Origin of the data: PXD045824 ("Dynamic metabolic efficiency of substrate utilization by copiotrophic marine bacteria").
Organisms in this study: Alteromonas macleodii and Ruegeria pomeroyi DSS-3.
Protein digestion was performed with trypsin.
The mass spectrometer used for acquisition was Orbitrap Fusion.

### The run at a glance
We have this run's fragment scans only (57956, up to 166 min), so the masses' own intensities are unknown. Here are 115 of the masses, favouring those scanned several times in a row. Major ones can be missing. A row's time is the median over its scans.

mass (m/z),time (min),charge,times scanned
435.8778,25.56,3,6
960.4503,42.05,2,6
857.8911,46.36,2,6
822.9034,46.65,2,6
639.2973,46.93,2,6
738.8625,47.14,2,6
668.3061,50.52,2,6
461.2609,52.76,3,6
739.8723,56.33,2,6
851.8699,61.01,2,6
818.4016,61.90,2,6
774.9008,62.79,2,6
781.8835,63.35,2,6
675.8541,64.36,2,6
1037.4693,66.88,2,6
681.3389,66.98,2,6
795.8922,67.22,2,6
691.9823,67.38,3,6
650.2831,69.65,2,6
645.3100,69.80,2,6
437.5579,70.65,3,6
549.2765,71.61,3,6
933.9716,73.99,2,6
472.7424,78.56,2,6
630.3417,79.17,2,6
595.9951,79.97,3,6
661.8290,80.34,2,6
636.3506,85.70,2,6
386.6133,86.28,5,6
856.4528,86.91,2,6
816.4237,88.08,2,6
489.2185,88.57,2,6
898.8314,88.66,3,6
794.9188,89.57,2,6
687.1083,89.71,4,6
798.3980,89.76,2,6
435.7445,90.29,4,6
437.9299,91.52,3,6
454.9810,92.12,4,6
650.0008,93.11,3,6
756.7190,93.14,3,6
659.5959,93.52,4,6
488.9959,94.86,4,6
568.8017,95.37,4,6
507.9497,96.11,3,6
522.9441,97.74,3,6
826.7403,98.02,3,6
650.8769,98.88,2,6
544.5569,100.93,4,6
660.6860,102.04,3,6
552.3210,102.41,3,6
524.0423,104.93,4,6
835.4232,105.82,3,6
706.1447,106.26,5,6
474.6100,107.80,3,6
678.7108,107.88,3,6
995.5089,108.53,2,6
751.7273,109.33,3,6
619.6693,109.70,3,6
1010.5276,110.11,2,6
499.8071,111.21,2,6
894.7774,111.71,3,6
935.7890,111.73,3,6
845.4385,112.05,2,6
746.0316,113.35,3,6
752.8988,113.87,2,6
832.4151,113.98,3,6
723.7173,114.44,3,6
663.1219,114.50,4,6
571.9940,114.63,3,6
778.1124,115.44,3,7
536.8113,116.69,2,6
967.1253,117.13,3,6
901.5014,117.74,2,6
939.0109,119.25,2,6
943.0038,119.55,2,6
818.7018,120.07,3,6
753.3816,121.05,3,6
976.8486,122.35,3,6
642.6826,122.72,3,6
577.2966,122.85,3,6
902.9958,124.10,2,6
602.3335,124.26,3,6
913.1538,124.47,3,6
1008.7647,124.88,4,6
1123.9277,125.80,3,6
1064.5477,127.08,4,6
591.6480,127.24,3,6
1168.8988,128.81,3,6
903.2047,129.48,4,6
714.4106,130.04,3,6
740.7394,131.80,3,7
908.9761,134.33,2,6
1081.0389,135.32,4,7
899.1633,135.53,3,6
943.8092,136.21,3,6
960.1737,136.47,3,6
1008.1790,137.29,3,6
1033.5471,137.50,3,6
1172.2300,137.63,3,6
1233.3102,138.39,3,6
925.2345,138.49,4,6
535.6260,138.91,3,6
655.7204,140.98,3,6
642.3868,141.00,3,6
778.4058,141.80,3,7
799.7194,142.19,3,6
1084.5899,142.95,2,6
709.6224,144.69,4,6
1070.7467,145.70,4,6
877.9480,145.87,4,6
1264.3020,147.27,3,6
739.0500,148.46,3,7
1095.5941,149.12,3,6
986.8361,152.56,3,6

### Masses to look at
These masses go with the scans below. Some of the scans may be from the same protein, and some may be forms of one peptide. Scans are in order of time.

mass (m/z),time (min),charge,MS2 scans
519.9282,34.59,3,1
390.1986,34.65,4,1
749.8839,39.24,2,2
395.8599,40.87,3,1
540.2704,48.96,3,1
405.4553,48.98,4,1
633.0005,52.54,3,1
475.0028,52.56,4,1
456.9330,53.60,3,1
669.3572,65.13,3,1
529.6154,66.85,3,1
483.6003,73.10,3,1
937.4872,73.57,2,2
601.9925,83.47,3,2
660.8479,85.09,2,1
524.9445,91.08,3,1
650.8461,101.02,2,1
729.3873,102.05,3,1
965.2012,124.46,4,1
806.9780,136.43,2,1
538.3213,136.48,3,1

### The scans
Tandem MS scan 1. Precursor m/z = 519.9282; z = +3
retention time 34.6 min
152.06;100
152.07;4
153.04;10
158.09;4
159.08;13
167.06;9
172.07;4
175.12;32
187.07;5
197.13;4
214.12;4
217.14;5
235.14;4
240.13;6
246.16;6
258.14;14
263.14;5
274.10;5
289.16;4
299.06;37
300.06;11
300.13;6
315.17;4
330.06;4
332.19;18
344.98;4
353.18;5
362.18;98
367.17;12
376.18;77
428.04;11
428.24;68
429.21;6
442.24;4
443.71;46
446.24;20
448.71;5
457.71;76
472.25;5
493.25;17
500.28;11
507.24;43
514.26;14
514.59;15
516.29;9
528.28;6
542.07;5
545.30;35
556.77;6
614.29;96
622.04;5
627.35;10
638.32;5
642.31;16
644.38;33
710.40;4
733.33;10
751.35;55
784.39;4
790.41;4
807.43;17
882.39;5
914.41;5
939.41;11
First choice: AVRDGDHYVVNGQK
Confidence in the match: 99%
Other candidates: none in contention
Protein: Acyl-CoA dehydrogenase family protein (SPO0774, Q5LVC8)
Assignments:
mz,ion
332.19,y3
446.24,y4
545.30,y5
644.38,y6
442.24,b4
614.29,b6
751.35,b7
376.18,b7++
914.41,b8
457.71,b8++
507.24,b9++
556.77,b10++
642.31,b12++
258.14,y2-NH3
315.17,y3-NH3
429.21,y4-NH3
528.28,y5-NH3
627.35,y6-NH3
790.41,y7-NH3
733.33,b7-H2O
367.17,b7-H2O++
448.71,b8-H2O++
514.26,prec-NH3+++
172.07,NG internal
214.12,VN internal
235.14,YV-CO internal
263.14,YV internal
514.59,prec-NH3+++ M+1

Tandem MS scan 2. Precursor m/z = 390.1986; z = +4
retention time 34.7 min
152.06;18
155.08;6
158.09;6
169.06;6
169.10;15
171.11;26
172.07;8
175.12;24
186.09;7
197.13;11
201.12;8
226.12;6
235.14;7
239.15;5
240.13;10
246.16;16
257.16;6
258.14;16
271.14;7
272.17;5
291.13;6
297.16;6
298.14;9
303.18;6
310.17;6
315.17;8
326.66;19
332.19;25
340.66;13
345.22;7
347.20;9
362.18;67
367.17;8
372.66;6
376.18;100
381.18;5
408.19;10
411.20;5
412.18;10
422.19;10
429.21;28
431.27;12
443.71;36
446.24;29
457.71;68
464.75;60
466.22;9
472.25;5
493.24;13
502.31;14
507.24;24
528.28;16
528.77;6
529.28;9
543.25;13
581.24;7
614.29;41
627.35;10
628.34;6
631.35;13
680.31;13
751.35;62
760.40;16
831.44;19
The same neutral mass as scan 1, in a different charge state and at about the same time. Shared peaks include that scan's b6, b7, b7++, b8++, b9++, y3 and y4.
First choice: AVRDGDHYVVNGQK
Confidence in the match: 99%
Other candidates: none in contention
Protein: Acyl-CoA dehydrogenase family protein (SPO0774, Q5LVC8)
Assignments:
mz,ion
332.19,y3
446.24,y4
411.20,y11+++
171.11,b2
614.29,b6
751.35,b7
376.18,b7++
457.71,b8++
507.24,b9++
257.16,y2-H2O
258.14,y2-NH3
315.17,y3-NH3
429.21,y4-NH3
528.28,y5-NH3
627.35,y6-NH3
367.17,b7-H2O++
158.09,GQ-CO internal
172.07,NG internal
186.09,GQ internal
271.14,VNG internal

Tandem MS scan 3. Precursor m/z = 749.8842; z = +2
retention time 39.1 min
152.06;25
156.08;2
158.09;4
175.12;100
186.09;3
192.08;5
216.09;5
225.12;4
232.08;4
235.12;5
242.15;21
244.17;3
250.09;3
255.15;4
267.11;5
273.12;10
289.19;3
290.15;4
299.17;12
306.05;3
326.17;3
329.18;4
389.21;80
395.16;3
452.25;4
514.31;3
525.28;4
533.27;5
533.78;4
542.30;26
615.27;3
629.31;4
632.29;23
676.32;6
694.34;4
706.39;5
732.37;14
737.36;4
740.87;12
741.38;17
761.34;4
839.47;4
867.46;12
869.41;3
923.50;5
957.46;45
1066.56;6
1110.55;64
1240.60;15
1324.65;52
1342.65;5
First choice: LQSGRPVEGADVDR
Confidence in the match: 99%
Other candidates: none in contention
Protein: PhoH-like protein (SPOA0006, Q5LLK3)
Assignments:
mz,ion
175.12,y1
290.15,y2
389.21,y3
632.29,y6
761.34,y7
957.46,y9
629.31,y12++
242.15,b2
329.18,b3
542.30,b5
867.46,b8
1110.55,b11
1324.65,b13
158.09,y1-NH3
273.12,y2-NH3
615.27,y6-NH3
1240.60,y12-NH3
225.12,b2-NH3
525.28,b5-NH3
514.31,a5
839.47,a8
740.87,prec-H2O++
326.17,PVE internal
741.38,prec-H2O++ M+1

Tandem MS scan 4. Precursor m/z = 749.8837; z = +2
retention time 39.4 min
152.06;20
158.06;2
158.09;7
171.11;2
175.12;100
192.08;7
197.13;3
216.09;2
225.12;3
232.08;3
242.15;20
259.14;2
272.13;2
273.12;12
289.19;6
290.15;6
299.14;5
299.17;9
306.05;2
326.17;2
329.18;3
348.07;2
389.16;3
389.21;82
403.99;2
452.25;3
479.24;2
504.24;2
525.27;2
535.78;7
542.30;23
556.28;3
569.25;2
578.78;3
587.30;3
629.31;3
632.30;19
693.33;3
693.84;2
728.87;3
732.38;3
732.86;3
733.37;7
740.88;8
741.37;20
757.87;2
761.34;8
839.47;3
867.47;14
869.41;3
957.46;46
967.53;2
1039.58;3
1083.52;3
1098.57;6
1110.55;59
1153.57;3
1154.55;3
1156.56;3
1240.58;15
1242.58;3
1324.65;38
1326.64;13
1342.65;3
Same precursor as scan 3 and at about the same time. Shared peaks include scan 3's b13, y1, y2, y3, y6, y7, y9 and y12++.
First choice: LQSGRPVEGADVDR
Confidence in the match: 99%
Other candidates: none in contention
Protein: PhoH-like protein (SPOA0006, Q5LLK3)
Assignments:
mz,ion
175.12,y1
290.15,y2
389.21,y3
504.24,y4
632.30,y6
761.34,y7
957.46,y9
479.24,y9++
629.31,y12++
242.15,b2
329.18,b3
542.30,b5
867.47,b8
1110.55,b11
1324.65,b13
158.09,y1-NH3
272.13,y2-H2O
273.12,y2-NH3
1153.57,y11-NH3
1240.58,y12-NH3
225.12,b2-NH3
525.27,b5-NH3
839.47,a8
740.88,prec-H2O++
741.37,prec-NH3++
197.13,PV internal
326.17,PVE internal

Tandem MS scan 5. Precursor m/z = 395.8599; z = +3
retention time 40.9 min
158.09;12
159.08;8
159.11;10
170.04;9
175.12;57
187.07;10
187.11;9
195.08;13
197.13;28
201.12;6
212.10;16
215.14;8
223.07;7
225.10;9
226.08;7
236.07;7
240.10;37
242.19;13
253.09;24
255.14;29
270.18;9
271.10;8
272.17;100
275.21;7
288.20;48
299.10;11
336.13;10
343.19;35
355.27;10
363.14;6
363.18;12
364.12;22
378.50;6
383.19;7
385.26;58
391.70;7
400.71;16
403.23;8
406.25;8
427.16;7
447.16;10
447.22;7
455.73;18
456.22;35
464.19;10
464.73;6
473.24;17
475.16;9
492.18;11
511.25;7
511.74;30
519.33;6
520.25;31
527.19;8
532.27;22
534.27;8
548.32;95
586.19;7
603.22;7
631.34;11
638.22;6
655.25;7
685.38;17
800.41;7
First choice: EQQDHYLPR
Confidence in the match: 99%
Other candidates: none in contention
Protein: Acyl-CoA dehydrogenase family protein (SPO0774, Q5LVC8)
Assignments:
mz,ion
175.12,y1
272.17,y2
385.26,y3
548.32,y4
685.38,y5
343.19,y5++
800.41,y6
400.71,y6++
464.73,y7++
158.09,y1-NH3
255.14,y2-NH3
391.70,y6-H2O++
455.73,y7-H2O++
456.22,y7-NH3++
520.25,y8-NH3++
240.10,b2-H2O
225.10,DH-CO internal
253.09,DH internal

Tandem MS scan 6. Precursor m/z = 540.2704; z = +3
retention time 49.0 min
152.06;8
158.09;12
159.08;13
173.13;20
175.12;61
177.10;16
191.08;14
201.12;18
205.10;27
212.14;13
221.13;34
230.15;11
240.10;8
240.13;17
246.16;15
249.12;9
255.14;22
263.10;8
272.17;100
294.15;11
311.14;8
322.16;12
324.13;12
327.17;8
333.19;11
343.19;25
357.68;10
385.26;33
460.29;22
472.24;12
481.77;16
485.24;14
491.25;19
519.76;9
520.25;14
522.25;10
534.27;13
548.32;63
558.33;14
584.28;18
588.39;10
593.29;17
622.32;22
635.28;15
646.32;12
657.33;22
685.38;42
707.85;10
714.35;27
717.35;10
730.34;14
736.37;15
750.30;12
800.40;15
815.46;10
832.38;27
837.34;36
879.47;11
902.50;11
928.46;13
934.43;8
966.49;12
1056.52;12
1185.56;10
Against scan 5, the neutral mass is about 433.23 Da heavier. The peaks in common include scan 5's y1, y2, y3, y4, y5, y5++ and y6.
First choice: FGTKEQQDHYLPR
Confidence in the match: 99%
Other candidates: none in contention
Protein: Acyl-CoA dehydrogenase family protein (SPO0774, Q5LVC8)
Assignments:
mz,ion
175.12,y1
272.17,y2
385.26,y3
548.32,y4
685.38,y5
343.19,y5++
800.40,y6
928.46,y7
1056.52,y8
1185.56,y9
593.29,y9++
657.33,y10++
707.85,y11++
472.24,y11+++
736.37,y12++
491.25,y12+++
205.10,b2
934.43,b8
158.09,y1-NH3
255.14,y2-NH3
519.76,y8-H2O++
520.25,y8-NH3++
584.28,y9-H2O++
177.10,a2
534.27,prec-H2O+++
159.08,GT internal
212.14,TK-H2O internal
230.15,TK internal

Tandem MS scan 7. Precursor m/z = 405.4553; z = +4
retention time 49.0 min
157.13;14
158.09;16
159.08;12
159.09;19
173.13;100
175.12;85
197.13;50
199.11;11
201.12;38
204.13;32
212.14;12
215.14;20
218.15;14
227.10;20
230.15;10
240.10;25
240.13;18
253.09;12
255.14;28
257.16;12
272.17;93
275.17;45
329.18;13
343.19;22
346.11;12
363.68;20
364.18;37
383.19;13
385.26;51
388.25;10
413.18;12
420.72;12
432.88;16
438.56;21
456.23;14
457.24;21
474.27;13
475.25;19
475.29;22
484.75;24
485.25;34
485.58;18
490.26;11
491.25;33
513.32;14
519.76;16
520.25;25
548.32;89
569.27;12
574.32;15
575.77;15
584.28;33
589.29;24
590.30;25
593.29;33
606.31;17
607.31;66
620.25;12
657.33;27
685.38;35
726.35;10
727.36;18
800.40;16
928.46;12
Same neutral mass as scan 6, in a different charge state and at about the same time. Recurring here: that scan's y4, y5, y5++, y6, y7, y9++, y10++ and y12+++.
First choice: FGTKEQQDHYLPR
Confidence in the match: 99%
Other candidates: none in contention
Protein: Acyl-CoA dehydrogenase family protein (SPO0774, Q5LVC8)
Assignments:
mz,ion
175.12,y1
272.17,y2
385.26,y3
548.32,y4
685.38,y5
343.19,y5++
800.40,y6
928.46,y7
593.29,y9++
657.33,y10++
438.56,y10+++
491.25,y12+++
158.09,y1-NH3
255.14,y2-NH3
456.23,y7-NH3++
519.76,y8-H2O++
520.25,y8-NH3++
584.28,y9-H2O++
727.36,y12-H2O++
159.08,GT internal
212.14,TK-H2O internal
230.15,TK internal
253.09,DH internal

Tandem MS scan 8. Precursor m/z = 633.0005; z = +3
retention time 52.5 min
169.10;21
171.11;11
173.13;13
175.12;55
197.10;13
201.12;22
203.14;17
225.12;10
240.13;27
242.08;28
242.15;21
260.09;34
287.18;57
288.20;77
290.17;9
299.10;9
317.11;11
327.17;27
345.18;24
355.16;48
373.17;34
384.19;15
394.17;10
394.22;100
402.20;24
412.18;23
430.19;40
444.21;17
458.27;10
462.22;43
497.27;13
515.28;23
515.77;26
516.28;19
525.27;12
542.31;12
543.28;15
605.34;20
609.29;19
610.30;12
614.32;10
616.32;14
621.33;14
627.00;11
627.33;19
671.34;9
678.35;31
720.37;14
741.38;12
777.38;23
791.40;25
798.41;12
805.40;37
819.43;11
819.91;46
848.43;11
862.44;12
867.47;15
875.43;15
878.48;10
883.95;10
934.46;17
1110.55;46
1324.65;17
Against scan 3, this peptide measures about 398.23 Da heavier. Recurring here: that scan's b2, b5, b8, b11, b13 and y1.
First choice: LQSGRPVEGADVDRELR
Confidence in the match: 90%
Other candidates: none in contention
Protein: PhoH-like protein (SPOA0006, Q5LLK3)
Assignments:
mz,ion
175.12,y1
288.20,y2
287.18,y4++
394.22,y6++
515.77,y9++
678.35,y12++
242.15,b2
542.31,b5
867.47,b8
1110.55,b11
1324.65,b13
805.40,b15++
671.34,y5-NH3
819.91,y15-NH3++
883.95,y16-NH3++
225.12,b2-NH3
627.00,prec-H2O+++
627.33,prec-NH3+++
Further peaks fit a co-eluting peptide: SDKDVDFPVSR (2+), giving y4 458.27, y5 605.34, y6 720.37, y7 819.43, y8 934.46

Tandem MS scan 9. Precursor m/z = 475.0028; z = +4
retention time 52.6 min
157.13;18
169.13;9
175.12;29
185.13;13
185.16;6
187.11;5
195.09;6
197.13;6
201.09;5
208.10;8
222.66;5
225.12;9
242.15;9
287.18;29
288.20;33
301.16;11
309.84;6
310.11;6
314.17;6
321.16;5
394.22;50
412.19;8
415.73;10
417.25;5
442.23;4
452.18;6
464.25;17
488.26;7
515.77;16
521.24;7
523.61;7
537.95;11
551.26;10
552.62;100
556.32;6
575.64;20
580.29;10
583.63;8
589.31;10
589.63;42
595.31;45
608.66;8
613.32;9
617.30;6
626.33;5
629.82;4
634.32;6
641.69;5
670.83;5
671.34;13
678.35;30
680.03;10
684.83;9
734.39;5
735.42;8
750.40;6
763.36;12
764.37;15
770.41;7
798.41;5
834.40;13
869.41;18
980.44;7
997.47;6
The same neutral mass as scan 8, at another charge and at about the same time. Shared peaks include that scan's b2, y1, y2, y4++, y6++, y9++ and y12++.
First choice: LQSGRPVEGADVDRELR
Confidence in the match: 99%
Other candidates: none in contention
Protein: PhoH-like protein (SPOA0006, Q5LLK3)
Assignments:
mz,ion
175.12,y1
288.20,y2
417.25,y3
287.18,y4++
394.22,y6++
515.77,y9++
580.29,y10++
629.82,y11++
678.35,y12++
523.61,y14+++
552.62,y15+++
595.31,y16+++
242.15,b2
556.32,y4-NH3
671.34,y5-NH3
770.41,y6-NH3
225.12,b2-NH3
169.13,PV-CO internal
197.13,PV internal
301.16,SGR internal

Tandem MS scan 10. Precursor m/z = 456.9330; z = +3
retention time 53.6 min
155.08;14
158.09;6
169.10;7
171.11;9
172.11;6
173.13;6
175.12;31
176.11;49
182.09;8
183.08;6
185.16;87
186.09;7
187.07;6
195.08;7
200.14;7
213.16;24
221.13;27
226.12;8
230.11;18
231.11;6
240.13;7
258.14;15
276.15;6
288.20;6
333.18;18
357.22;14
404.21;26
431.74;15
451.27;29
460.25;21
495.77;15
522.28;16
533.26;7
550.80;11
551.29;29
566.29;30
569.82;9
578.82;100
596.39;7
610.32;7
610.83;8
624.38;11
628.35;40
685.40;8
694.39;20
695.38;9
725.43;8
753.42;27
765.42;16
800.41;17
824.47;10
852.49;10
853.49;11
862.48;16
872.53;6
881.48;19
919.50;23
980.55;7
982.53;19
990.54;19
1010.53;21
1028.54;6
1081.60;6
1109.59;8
First choice: IVLSRPAVEAGEK
Confidence in the match: 99%
Other candidates: none in contention
Protein: PhoH-like protein (SPOA0006, Q5LLK3)
Assignments:
mz,ion
276.15,y2
333.18,y3
404.21,y4
533.26,y5
800.41,y8
522.28,y10++
578.82,y11++
628.35,y12++
213.16,b2
258.14,y2-H2O
569.82,y11-H2O++
185.16,a2
357.22,LSR internal
Further peaks fit a co-eluting peptide: FTQAGPAKDYIR (3+), giving y1 175.12, y2 288.20, y3 451.27, y4 566.29, y5 694.39, y6 765.42, y7 862.48, y8 919.50, y9 990.54

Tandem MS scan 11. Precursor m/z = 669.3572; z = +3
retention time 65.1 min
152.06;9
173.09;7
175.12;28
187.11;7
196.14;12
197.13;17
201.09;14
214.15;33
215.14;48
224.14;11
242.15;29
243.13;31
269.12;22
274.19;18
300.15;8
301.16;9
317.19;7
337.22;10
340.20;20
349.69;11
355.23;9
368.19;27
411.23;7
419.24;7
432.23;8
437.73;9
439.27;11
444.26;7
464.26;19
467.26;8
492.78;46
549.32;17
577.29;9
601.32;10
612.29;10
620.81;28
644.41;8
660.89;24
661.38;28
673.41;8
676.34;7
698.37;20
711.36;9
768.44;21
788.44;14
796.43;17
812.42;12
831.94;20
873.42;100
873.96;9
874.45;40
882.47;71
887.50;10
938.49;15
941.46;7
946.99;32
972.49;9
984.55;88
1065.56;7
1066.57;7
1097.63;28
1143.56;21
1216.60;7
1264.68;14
First choice: IETANGRPLIENPHFAAR
Confidence in the match: 99%
Other candidates: none in contention
Protein: Acyl-CoA dehydrogenase family protein (SPO0774, Q5LVC8)
Assignments:
mz,ion
175.12,y1
317.19,y3
464.26,y4
601.32,y5
301.16,y5++
698.37,y6
349.69,y6++
812.42,y7
941.46,y8
1264.68,y11
796.43,y14++
831.94,y15++
882.47,y16++
946.99,y17++
243.13,b2
873.96,y16-NH3++
215.14,a2
Further peaks fit a co-eluting peptide: QILPNEKIEVR (2+), giving b2 242.15, y2 274.19, b3 355.23, y5 644.41, y8 984.55, y9 1097.63

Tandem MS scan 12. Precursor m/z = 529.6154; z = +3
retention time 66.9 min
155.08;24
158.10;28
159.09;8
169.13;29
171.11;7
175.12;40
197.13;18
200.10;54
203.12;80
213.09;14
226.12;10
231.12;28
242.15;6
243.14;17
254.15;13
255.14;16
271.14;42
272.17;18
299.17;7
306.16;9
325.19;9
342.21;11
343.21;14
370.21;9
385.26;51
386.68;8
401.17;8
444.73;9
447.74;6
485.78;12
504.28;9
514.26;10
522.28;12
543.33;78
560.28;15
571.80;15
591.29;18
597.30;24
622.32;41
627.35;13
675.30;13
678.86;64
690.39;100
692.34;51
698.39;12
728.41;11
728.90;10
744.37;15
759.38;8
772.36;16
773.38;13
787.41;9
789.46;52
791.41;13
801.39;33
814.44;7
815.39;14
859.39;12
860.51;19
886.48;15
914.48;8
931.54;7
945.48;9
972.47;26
First choice: MVITGDRSQVDLPR
Confidence in the match: 99%
Other candidates: none in contention
Protein: PhoH-like protein (SPOA0006, Q5LLK3)
Assignments:
mz,ion
175.12,y1
272.17,y2
385.26,y3
814.44,y7
485.78,y8++
571.80,y10++
622.32,y11++
678.86,y12++
231.12,b2
255.14,y2-NH3
203.12,a2

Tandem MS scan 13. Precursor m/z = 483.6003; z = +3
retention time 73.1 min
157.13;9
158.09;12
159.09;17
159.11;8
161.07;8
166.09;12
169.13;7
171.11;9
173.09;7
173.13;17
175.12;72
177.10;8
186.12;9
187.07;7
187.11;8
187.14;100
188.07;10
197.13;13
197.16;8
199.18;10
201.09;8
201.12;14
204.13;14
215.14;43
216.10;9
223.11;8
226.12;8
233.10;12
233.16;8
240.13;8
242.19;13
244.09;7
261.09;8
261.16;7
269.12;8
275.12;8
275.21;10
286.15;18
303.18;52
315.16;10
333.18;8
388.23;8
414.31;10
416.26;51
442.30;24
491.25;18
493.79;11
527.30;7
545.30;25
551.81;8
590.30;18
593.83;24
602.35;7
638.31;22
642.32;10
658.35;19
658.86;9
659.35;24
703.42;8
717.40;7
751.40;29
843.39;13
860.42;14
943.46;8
First choice: KLSIFGGSNEIQR
Confidence in the match: 99%
Other candidates: none in contention
Protein: Acyl-CoA dehydrogenase family protein (SPO0774, Q5LVC8)
Assignments:
mz,ion
175.12,y1
303.18,y2
416.26,y3
545.30,y4
659.35,y5
860.42,y8
242.19,b2
442.30,b4
703.42,b7
158.09,y1-NH3
286.15,y2-NH3
527.30,y4-H2O
642.32,y5-NH3
843.39,y8-NH3
414.31,a4

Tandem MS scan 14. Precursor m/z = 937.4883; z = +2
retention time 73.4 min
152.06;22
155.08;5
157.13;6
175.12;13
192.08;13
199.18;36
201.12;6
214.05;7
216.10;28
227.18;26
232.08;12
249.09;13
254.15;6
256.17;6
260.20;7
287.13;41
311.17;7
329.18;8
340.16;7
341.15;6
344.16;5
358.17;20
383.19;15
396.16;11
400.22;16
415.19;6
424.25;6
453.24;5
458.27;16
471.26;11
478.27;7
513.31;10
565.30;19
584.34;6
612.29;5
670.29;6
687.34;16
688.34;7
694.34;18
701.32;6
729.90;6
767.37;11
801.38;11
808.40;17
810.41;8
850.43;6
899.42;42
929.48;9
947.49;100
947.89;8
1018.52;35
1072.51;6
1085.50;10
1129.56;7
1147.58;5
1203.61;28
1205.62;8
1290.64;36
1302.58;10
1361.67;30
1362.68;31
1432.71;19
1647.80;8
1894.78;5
First choice: IISQAASGQAPGVESSMLK
Confidence in the match: 99%
Other candidates: none in contention
Protein: Acyl-CoA dehydrogenase family protein (SPO0774, Q5LVC8)
Assignments:
mz,ion
260.20,y2
478.27,y4
565.30,y5
694.34,y6
850.43,y8
947.49,y9
1018.52,y10
1203.61,y12
1290.64,y13
1361.67,y14
1432.71,y15
1647.80,y17
227.18,b2
513.31,b5
584.34,b6
929.48,y9-H2O
1129.56,y11-NH3
424.25,b4-H2O
199.18,a2
155.08,PG internal
201.12,IS internal
216.10,SQ internal
254.15,PGV internal
287.13,SQA internal
311.17,ISQ-H2O internal
329.18,ISQ internal
344.16,ASGQ internal
358.17,SQAA internal
383.19,PGVE internal
400.22,ISQA internal
1362.68,y14 M+1

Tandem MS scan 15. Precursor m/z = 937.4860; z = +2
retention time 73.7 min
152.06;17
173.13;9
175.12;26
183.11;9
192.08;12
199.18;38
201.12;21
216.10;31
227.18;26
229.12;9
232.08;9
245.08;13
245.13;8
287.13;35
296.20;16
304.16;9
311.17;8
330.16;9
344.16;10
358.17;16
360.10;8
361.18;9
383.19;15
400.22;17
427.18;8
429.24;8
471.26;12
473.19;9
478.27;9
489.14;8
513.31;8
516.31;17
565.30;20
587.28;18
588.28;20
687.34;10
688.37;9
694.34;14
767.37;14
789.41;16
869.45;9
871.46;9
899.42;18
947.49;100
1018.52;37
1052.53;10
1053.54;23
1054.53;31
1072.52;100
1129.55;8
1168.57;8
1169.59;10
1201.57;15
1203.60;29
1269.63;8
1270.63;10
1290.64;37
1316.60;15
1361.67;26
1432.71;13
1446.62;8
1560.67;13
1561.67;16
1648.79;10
The same precursor as scan 14 and at about the same time. Shared peaks include that scan's y5, y6, y9, y10, y12, y13, y14 and y15.
First choice: IISQAASGQAPGVESSMLK
Confidence in the match: 99%
Other candidates: none in contention
Protein: Acyl-CoA dehydrogenase family protein (SPO0774, Q5LVC8)
Assignments:
mz,ion
478.27,y4
565.30,y5
694.34,y6
947.49,y9
1018.52,y10
1203.60,y12
1290.64,y13
1361.67,y14
1432.71,y15
227.18,b2
513.31,b5
1129.55,y11-NH3
296.20,b3-H2O
199.18,a2
216.10,ASG internal
287.13,SQA internal
344.16,ASGQ internal
358.17,SQAA internal
383.19,PGVE internal
400.22,ISQA internal
Further peaks fit a co-eluting peptide: VTIDEDEPGETGDLVER (2+), giving y1 175.12, b2 201.12, y2 304.16, b4 429.24, y4 516.31, y7 789.41, y10 1072.52, y11 1201.57, y12 1316.60, y14 1560.67

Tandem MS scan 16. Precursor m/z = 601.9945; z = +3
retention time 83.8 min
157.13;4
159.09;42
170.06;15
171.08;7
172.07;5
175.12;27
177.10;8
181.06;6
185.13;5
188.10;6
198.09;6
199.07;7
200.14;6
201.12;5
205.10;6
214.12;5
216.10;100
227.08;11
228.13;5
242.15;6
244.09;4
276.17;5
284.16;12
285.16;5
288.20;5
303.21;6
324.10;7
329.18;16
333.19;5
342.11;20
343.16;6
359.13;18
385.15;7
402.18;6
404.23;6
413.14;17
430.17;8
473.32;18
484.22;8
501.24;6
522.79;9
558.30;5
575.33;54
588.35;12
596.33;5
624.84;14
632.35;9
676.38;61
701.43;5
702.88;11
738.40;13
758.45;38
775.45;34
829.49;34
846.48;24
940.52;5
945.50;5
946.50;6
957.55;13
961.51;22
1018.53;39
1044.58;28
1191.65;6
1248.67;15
First choice: TNIAGVGFSQAGLDAVKR
Confidence in the match: 99%
Other candidates: none in contention
Protein: Acyl-CoA dehydrogenase family protein (SPO0774, Q5LVC8)
Assignments:
mz,ion
175.12,y1
303.21,y2
473.32,y4
588.35,y5
701.43,y6
758.45,y7
829.49,y8
957.55,y9
1044.58,y10
522.79,y10++
1191.65,y11
596.33,y11++
1248.67,y12
624.84,y12++
702.88,y14++
738.40,y15++
216.10,b2
329.18,b3
940.52,y9-NH3
198.09,b2-H2O
199.07,b2-NH3
188.10,a2
157.13,IA-CO internal
177.10,GF-CO internal
185.13,IA internal
200.14,NI-CO internal
205.10,GF internal
214.12,GVG internal
228.13,NI internal
242.15,IAG internal
285.16,AGVG internal
Further peaks fit a co-eluting peptide: WGDAVTPGFVR (2+), giving b3 359.13, b4 430.17, y5 575.33, y6 676.38, y7 775.45, y8 846.48, y9 961.51, y10 1018.53

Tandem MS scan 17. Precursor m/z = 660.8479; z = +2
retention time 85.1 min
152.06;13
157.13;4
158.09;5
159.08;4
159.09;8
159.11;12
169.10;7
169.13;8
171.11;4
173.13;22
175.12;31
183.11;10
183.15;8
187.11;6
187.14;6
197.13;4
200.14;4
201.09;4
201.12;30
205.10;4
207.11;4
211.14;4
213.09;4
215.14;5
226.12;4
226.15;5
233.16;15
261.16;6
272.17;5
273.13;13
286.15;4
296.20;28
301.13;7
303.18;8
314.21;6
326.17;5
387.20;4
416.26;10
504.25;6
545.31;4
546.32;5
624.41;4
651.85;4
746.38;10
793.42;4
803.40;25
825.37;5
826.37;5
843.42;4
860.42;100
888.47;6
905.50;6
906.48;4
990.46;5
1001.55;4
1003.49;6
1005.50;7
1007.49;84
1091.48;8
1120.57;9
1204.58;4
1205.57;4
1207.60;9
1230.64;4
Compared with scan 13, this peptide measures about 128.10 Da lighter. Recurring here: that scan's y1, y2, y3, y4 and y8. Moved by the same mass: that scan's b4 to 314.21 (b3 here).
First choice: LSIFGGSNEIQR
Confidence in the match: 99%
Other candidates: none in contention
Protein: Acyl-CoA dehydrogenase family protein (SPO0774, Q5LVC8)
Assignments:
mz,ion
175.12,y1
303.18,y2
416.26,y3
545.31,y4
746.38,y6
803.40,y7
860.42,y8
1007.49,y9
504.25,y9++
1120.57,y10
1207.60,y11
201.12,b2
314.21,b3
158.09,y1-NH3
286.15,y2-NH3
990.46,y9-NH3
183.11,b2-H2O
296.20,b3-H2O
173.13,a2
651.85,prec-H2O++
205.10,FG internal
233.16,IF-CO internal
261.16,IF internal

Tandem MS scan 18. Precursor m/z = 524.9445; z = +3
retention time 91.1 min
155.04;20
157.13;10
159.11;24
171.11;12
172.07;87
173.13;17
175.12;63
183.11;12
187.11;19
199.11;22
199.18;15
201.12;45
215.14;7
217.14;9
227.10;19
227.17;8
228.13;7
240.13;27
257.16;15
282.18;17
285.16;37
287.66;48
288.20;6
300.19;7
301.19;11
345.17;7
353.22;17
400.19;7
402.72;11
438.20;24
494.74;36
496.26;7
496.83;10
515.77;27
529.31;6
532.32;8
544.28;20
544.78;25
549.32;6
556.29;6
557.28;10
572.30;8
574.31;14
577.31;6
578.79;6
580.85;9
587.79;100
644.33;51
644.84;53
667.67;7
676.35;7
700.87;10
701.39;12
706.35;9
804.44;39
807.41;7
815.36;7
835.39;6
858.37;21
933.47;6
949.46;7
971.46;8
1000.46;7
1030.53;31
First choice: GNLLSVLGEDGARDR via the M+1 peak
Confidence in the match: 99%
Other candidates: none in contention
Protein: PhoH-like protein (SPOA0006, Q5LLK3)
Assignments:
mz,ion
175.12,y1
574.31,y5
287.66,y5++
345.17,y6++
438.20,y8++
494.74,y9++
544.28,y10++
587.79,y11++
644.33,y12++
700.87,y13++
172.07,b2
285.16,b3
556.29,y5-H2O
858.37,y8-NH3
578.79,y11-H2O++
155.04,b2-NH3
257.16,a3
159.11,SV-CO internal
171.11,LG internal
173.13,LS-CO internal
183.11,LS-H2O internal
187.11,SV internal
199.18,LL-CO internal
201.12,LS internal
227.17,LL internal
228.13,NL internal
282.18,LSV-H2O internal
300.19,LSV internal
400.19,DGAR internal
544.78,y10++ M+1
644.84,y12++ M+1

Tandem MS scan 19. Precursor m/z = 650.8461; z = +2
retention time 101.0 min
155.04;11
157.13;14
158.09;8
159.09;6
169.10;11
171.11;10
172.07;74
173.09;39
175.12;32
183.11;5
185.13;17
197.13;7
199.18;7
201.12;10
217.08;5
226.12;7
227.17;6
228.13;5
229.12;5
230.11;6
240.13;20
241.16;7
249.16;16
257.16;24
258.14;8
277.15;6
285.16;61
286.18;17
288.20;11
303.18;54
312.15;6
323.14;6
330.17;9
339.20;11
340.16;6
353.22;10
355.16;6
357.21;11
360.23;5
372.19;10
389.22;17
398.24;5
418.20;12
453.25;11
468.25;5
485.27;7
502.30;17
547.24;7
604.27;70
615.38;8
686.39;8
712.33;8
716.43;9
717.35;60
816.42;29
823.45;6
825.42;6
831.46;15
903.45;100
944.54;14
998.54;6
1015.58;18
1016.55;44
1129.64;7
First choice: GNLLSVLGEDGAR
Confidence in the match: 99%
Other candidates: none in contention
Protein: PhoH-like protein (SPOA0006, Q5LLK3)
Assignments:
mz,ion
175.12,y1
303.18,y3
418.20,y4
547.24,y5
604.27,y6
717.35,y7
816.42,y8
903.45,y9
1016.55,y10
172.07,b2
285.16,b3
398.24,b4
485.27,b5
158.09,y1-NH3
155.04,b2-NH3
468.25,b5-NH3
257.16,a3
171.11,LG internal
183.11,LS-H2O internal
199.18,LL-CO internal
201.12,LS internal
227.17,LL internal
228.13,NL internal
Further peaks fit a co-eluting peptide: TAIALDTILNQK (2+), giving b2 173.09, b4 357.21, y3 389.22, y4 502.30, y6 716.43, y7 831.46, y8 944.54, y9 1015.58

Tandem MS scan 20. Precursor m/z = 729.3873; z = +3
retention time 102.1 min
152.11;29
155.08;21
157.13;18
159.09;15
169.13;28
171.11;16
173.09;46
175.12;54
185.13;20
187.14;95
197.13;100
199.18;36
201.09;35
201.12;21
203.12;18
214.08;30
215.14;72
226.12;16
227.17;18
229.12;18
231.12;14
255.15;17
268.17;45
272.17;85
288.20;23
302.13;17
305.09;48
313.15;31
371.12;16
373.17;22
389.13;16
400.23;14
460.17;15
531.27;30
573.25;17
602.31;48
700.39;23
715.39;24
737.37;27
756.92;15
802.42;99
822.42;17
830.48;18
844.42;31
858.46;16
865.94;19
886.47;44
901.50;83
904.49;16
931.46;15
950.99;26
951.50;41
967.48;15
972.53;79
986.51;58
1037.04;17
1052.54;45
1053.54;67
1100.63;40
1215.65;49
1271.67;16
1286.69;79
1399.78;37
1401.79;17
First choice: LTAEGSDIIADKAVSLAMQPR
Confidence in the match: 90%
Other candidates: none in contention
Protein: Acetolactate synthase, catabolic, putative (SPO2885, Q5LPG3)
Assignments:
mz,ion
175.12,y1
272.17,y2
400.23,y3
531.27,y4
602.31,y5
715.39,y6
802.42,y7
901.50,y8
972.53,y9
1100.63,y10
1215.65,y11
1286.69,y12
1399.78,y13
700.39,y13++
886.47,y17++
950.99,y18++
986.51,y19++
1037.04,y20++
215.14,b2
255.15,y2-NH3
197.13,b2-H2O
268.17,b3-H2O
187.14,a2
155.08,TA-H2O internal
157.13,IA-CO internal
171.11,AV internal
173.09,TA internal
185.13,IA internal
199.18,II-CO internal
201.09,AE internal
201.12,SL internal
226.12,QP internal
227.17,II internal
229.12,DI internal
302.13,TAE internal
389.13,EGSD internal
951.50,y18++ M+1

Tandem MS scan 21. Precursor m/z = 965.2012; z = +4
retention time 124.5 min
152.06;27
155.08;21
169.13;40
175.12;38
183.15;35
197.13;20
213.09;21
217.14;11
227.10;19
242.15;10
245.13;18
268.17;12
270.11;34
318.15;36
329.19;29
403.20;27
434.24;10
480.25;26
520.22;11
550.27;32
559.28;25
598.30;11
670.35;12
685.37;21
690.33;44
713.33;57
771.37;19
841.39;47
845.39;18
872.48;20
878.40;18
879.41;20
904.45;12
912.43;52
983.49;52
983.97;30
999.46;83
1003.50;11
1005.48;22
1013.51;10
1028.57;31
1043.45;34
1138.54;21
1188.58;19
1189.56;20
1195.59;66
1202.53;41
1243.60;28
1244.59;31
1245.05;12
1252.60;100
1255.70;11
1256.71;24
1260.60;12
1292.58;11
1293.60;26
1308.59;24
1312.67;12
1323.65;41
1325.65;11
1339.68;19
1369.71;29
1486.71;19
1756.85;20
First choice: AVGPYAMPFASEAIEGDNAPIGPDYAGPVSAQYFNNR via the M+1 peak
Confidence in the match: 70%
Other candidates: AVGPYAMPFASEAIEGDN(deam)APIGPDYAGPVSAQYFNNR (20%)
Protein: Acyl-CoA dehydrogenase family protein (SPO0774, Q5LVC8)
Assignments for the leading candidate:
mz,ion
175.12,y1
403.20,y3
550.27,y4
713.33,y5
841.39,y6
912.43,y7
999.46,y8
1195.59,y10
598.30,y10++
1252.60,y11
1323.65,y12
1486.71,y13
878.40,y16++
983.49,y18++
559.28,b6
690.33,b7
1005.48,b10
1292.58,b13
155.08,GP internal
169.13,PV-CO internal
197.13,PV internal
213.09,PD internal
245.13,PF internal
268.17,PIG internal
270.11,GPD internal
318.15,GPY internal
480.25,PIGPD internal

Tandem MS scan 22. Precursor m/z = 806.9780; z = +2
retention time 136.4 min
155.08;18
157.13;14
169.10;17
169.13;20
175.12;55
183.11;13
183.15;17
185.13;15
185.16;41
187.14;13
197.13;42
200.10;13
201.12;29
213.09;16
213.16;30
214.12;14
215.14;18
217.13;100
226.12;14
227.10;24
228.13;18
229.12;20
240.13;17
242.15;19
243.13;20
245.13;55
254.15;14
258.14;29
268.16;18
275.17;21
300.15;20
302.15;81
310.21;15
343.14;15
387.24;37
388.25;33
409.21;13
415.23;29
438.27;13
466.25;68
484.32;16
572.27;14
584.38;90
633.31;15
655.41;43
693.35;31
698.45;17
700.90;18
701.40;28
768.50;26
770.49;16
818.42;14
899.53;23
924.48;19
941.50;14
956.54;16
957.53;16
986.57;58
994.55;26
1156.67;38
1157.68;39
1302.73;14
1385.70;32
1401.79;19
First choice: IVPFGLSMLAPVLQK
Confidence in the match: 99%
Other candidates: none in contention
Protein: Acyl-CoA dehydrogenase family protein (SPO0774, Q5LVC8)
Assignments:
mz,ion
275.17,y2
388.25,y3
584.38,y5
655.41,y6
768.50,y7
899.53,y8
986.57,y9
1156.67,y11
700.90,y13++
213.16,b2
310.21,b3
258.14,y2-NH3
185.16,a2
268.16,APV internal
302.15,PFG internal
415.23,PFGL internal
633.31,PFGLSM internal
701.40,y13++ M+1
1157.68,y11 M+1

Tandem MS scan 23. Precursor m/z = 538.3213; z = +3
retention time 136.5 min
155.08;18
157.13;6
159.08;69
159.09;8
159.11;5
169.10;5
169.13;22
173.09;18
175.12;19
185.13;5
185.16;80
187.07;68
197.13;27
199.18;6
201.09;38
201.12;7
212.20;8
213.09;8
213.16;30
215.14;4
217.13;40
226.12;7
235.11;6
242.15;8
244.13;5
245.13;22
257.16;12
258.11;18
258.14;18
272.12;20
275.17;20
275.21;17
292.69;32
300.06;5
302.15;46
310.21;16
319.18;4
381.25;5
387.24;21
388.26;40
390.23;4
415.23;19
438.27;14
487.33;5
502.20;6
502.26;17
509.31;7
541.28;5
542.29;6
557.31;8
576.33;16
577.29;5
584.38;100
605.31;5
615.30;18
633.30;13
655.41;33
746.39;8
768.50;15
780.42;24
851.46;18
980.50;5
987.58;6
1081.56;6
Same neutral mass as scan 22, in a different charge state and at about the same time. Recurring here: scan 22's b2, b3, y2, y3, y5, y6 and y7.
First choice: IVPFGLSMLAPVLQK
Confidence in the match: 99%
Other candidates: none in contention
Protein: Acyl-CoA dehydrogenase family protein (SPO0774, Q5LVC8)
Assignments:
mz,ion
275.17,y2
388.26,y3
487.33,y4
584.38,y5
292.69,y5++
655.41,y6
768.50,y7
213.16,b2
310.21,b3
257.16,y2-H2O
258.14,y2-NH3
185.16,a2
302.15,PFG internal
381.25,LAPV internal
415.23,PFGL internal
438.27,PVLQ internal
502.26,PFGLS internal
633.30,PFGLSM internal
Further peaks fit a co-eluting peptide: DAAEAATEAGFSVDKK (3+), giving b2 187.07, b3 258.11, y2 275.21, y3 390.23, y5 576.33, y7 780.42, y8 851.46, y9 980.50

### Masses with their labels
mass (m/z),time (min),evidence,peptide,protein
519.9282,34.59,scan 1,AVRDGDHYVVNGQK,Acyl-CoA dehydrogenase family protein (Q5LVC8)
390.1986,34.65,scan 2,AVRDGDHYVVNGQK,Acyl-CoA dehydrogenase family protein (Q5LVC8)
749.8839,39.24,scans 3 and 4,LQSGRPVEGADVDR,PhoH-like protein (Q5LLK3)
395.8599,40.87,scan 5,EQQDHYLPR,Acyl-CoA dehydrogenase family protein (Q5LVC8)
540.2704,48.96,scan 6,FGTKEQQDHYLPR,Acyl-CoA dehydrogenase family protein (Q5LVC8)
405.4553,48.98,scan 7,FGTKEQQDHYLPR,Acyl-CoA dehydrogenase family protein (Q5LVC8)
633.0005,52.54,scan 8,LQSGRPVEGADVDRELR,PhoH-like protein (Q5LLK3)
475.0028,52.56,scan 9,LQSGRPVEGADVDRELR,PhoH-like protein (Q5LLK3)
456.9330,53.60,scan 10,IVLSRPAVEAGEK,PhoH-like protein (Q5LLK3)
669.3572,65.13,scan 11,IETANGRPLIENPHFAAR,Acyl-CoA dehydrogenase family protein (Q5LVC8)
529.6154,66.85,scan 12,MVITGDRSQVDLPR,PhoH-like protein (Q5LLK3)
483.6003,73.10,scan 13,KLSIFGGSNEIQR,Acyl-CoA dehydrogenase family protein (Q5LVC8)
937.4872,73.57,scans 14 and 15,IISQAASGQAPGVESSMLK,Acyl-CoA dehydrogenase family protein (Q5LVC8)
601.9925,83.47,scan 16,TNIAGVGFSQAGLDAVKR,Acyl-CoA dehydrogenase family protein (Q5LVC8)
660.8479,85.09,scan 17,LSIFGGSNEIQR,Acyl-CoA dehydrogenase family protein (Q5LVC8)
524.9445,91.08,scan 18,GNLLSVLGEDGARDR via the M+1 peak,PhoH-like protein (Q5LLK3)
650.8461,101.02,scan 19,GNLLSVLGEDGAR,PhoH-like protein (Q5LLK3)
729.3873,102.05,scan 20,LTAEGSDIIADKAVSLAMQPR,"Acetolactate synthase, catabolic, putative (Q5LPG3)"
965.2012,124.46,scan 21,AVGPYAMPFASEAIEGDNAPIGPDYAGPVSAQYFNNR via the M+1 peak (uncertain),Acyl-CoA dehydrogenase family protein (Q5LVC8)
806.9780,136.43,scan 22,IVPFGLSMLAPVLQK,Acyl-CoA dehydrogenase family protein (Q5LVC8)
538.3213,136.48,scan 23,IVPFGLSMLAPVLQK,Acyl-CoA dehydrogenase family protein (Q5LVC8)

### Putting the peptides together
- Scans 1, 2, 5, 6, 7, 11, 13, 14, 15, 16, 17, 21, 22 and 23: 10 peptides of Acyl-CoA dehydrogenase family protein (SPO0774, Q5LVC8). These scans cover residues 89-116, 144-157, 246-263, 267-284, 302-320 and 337-386 of its 396 residues.
- Scans 3, 4, 8, 9, 10, 12, 18 and 19: 6 peptides of PhoH-like protein (SPOA0006, Q5LLK3). These scans cover residues 54-68, 80-96, 179-191 and 276-289 of its 336 residues.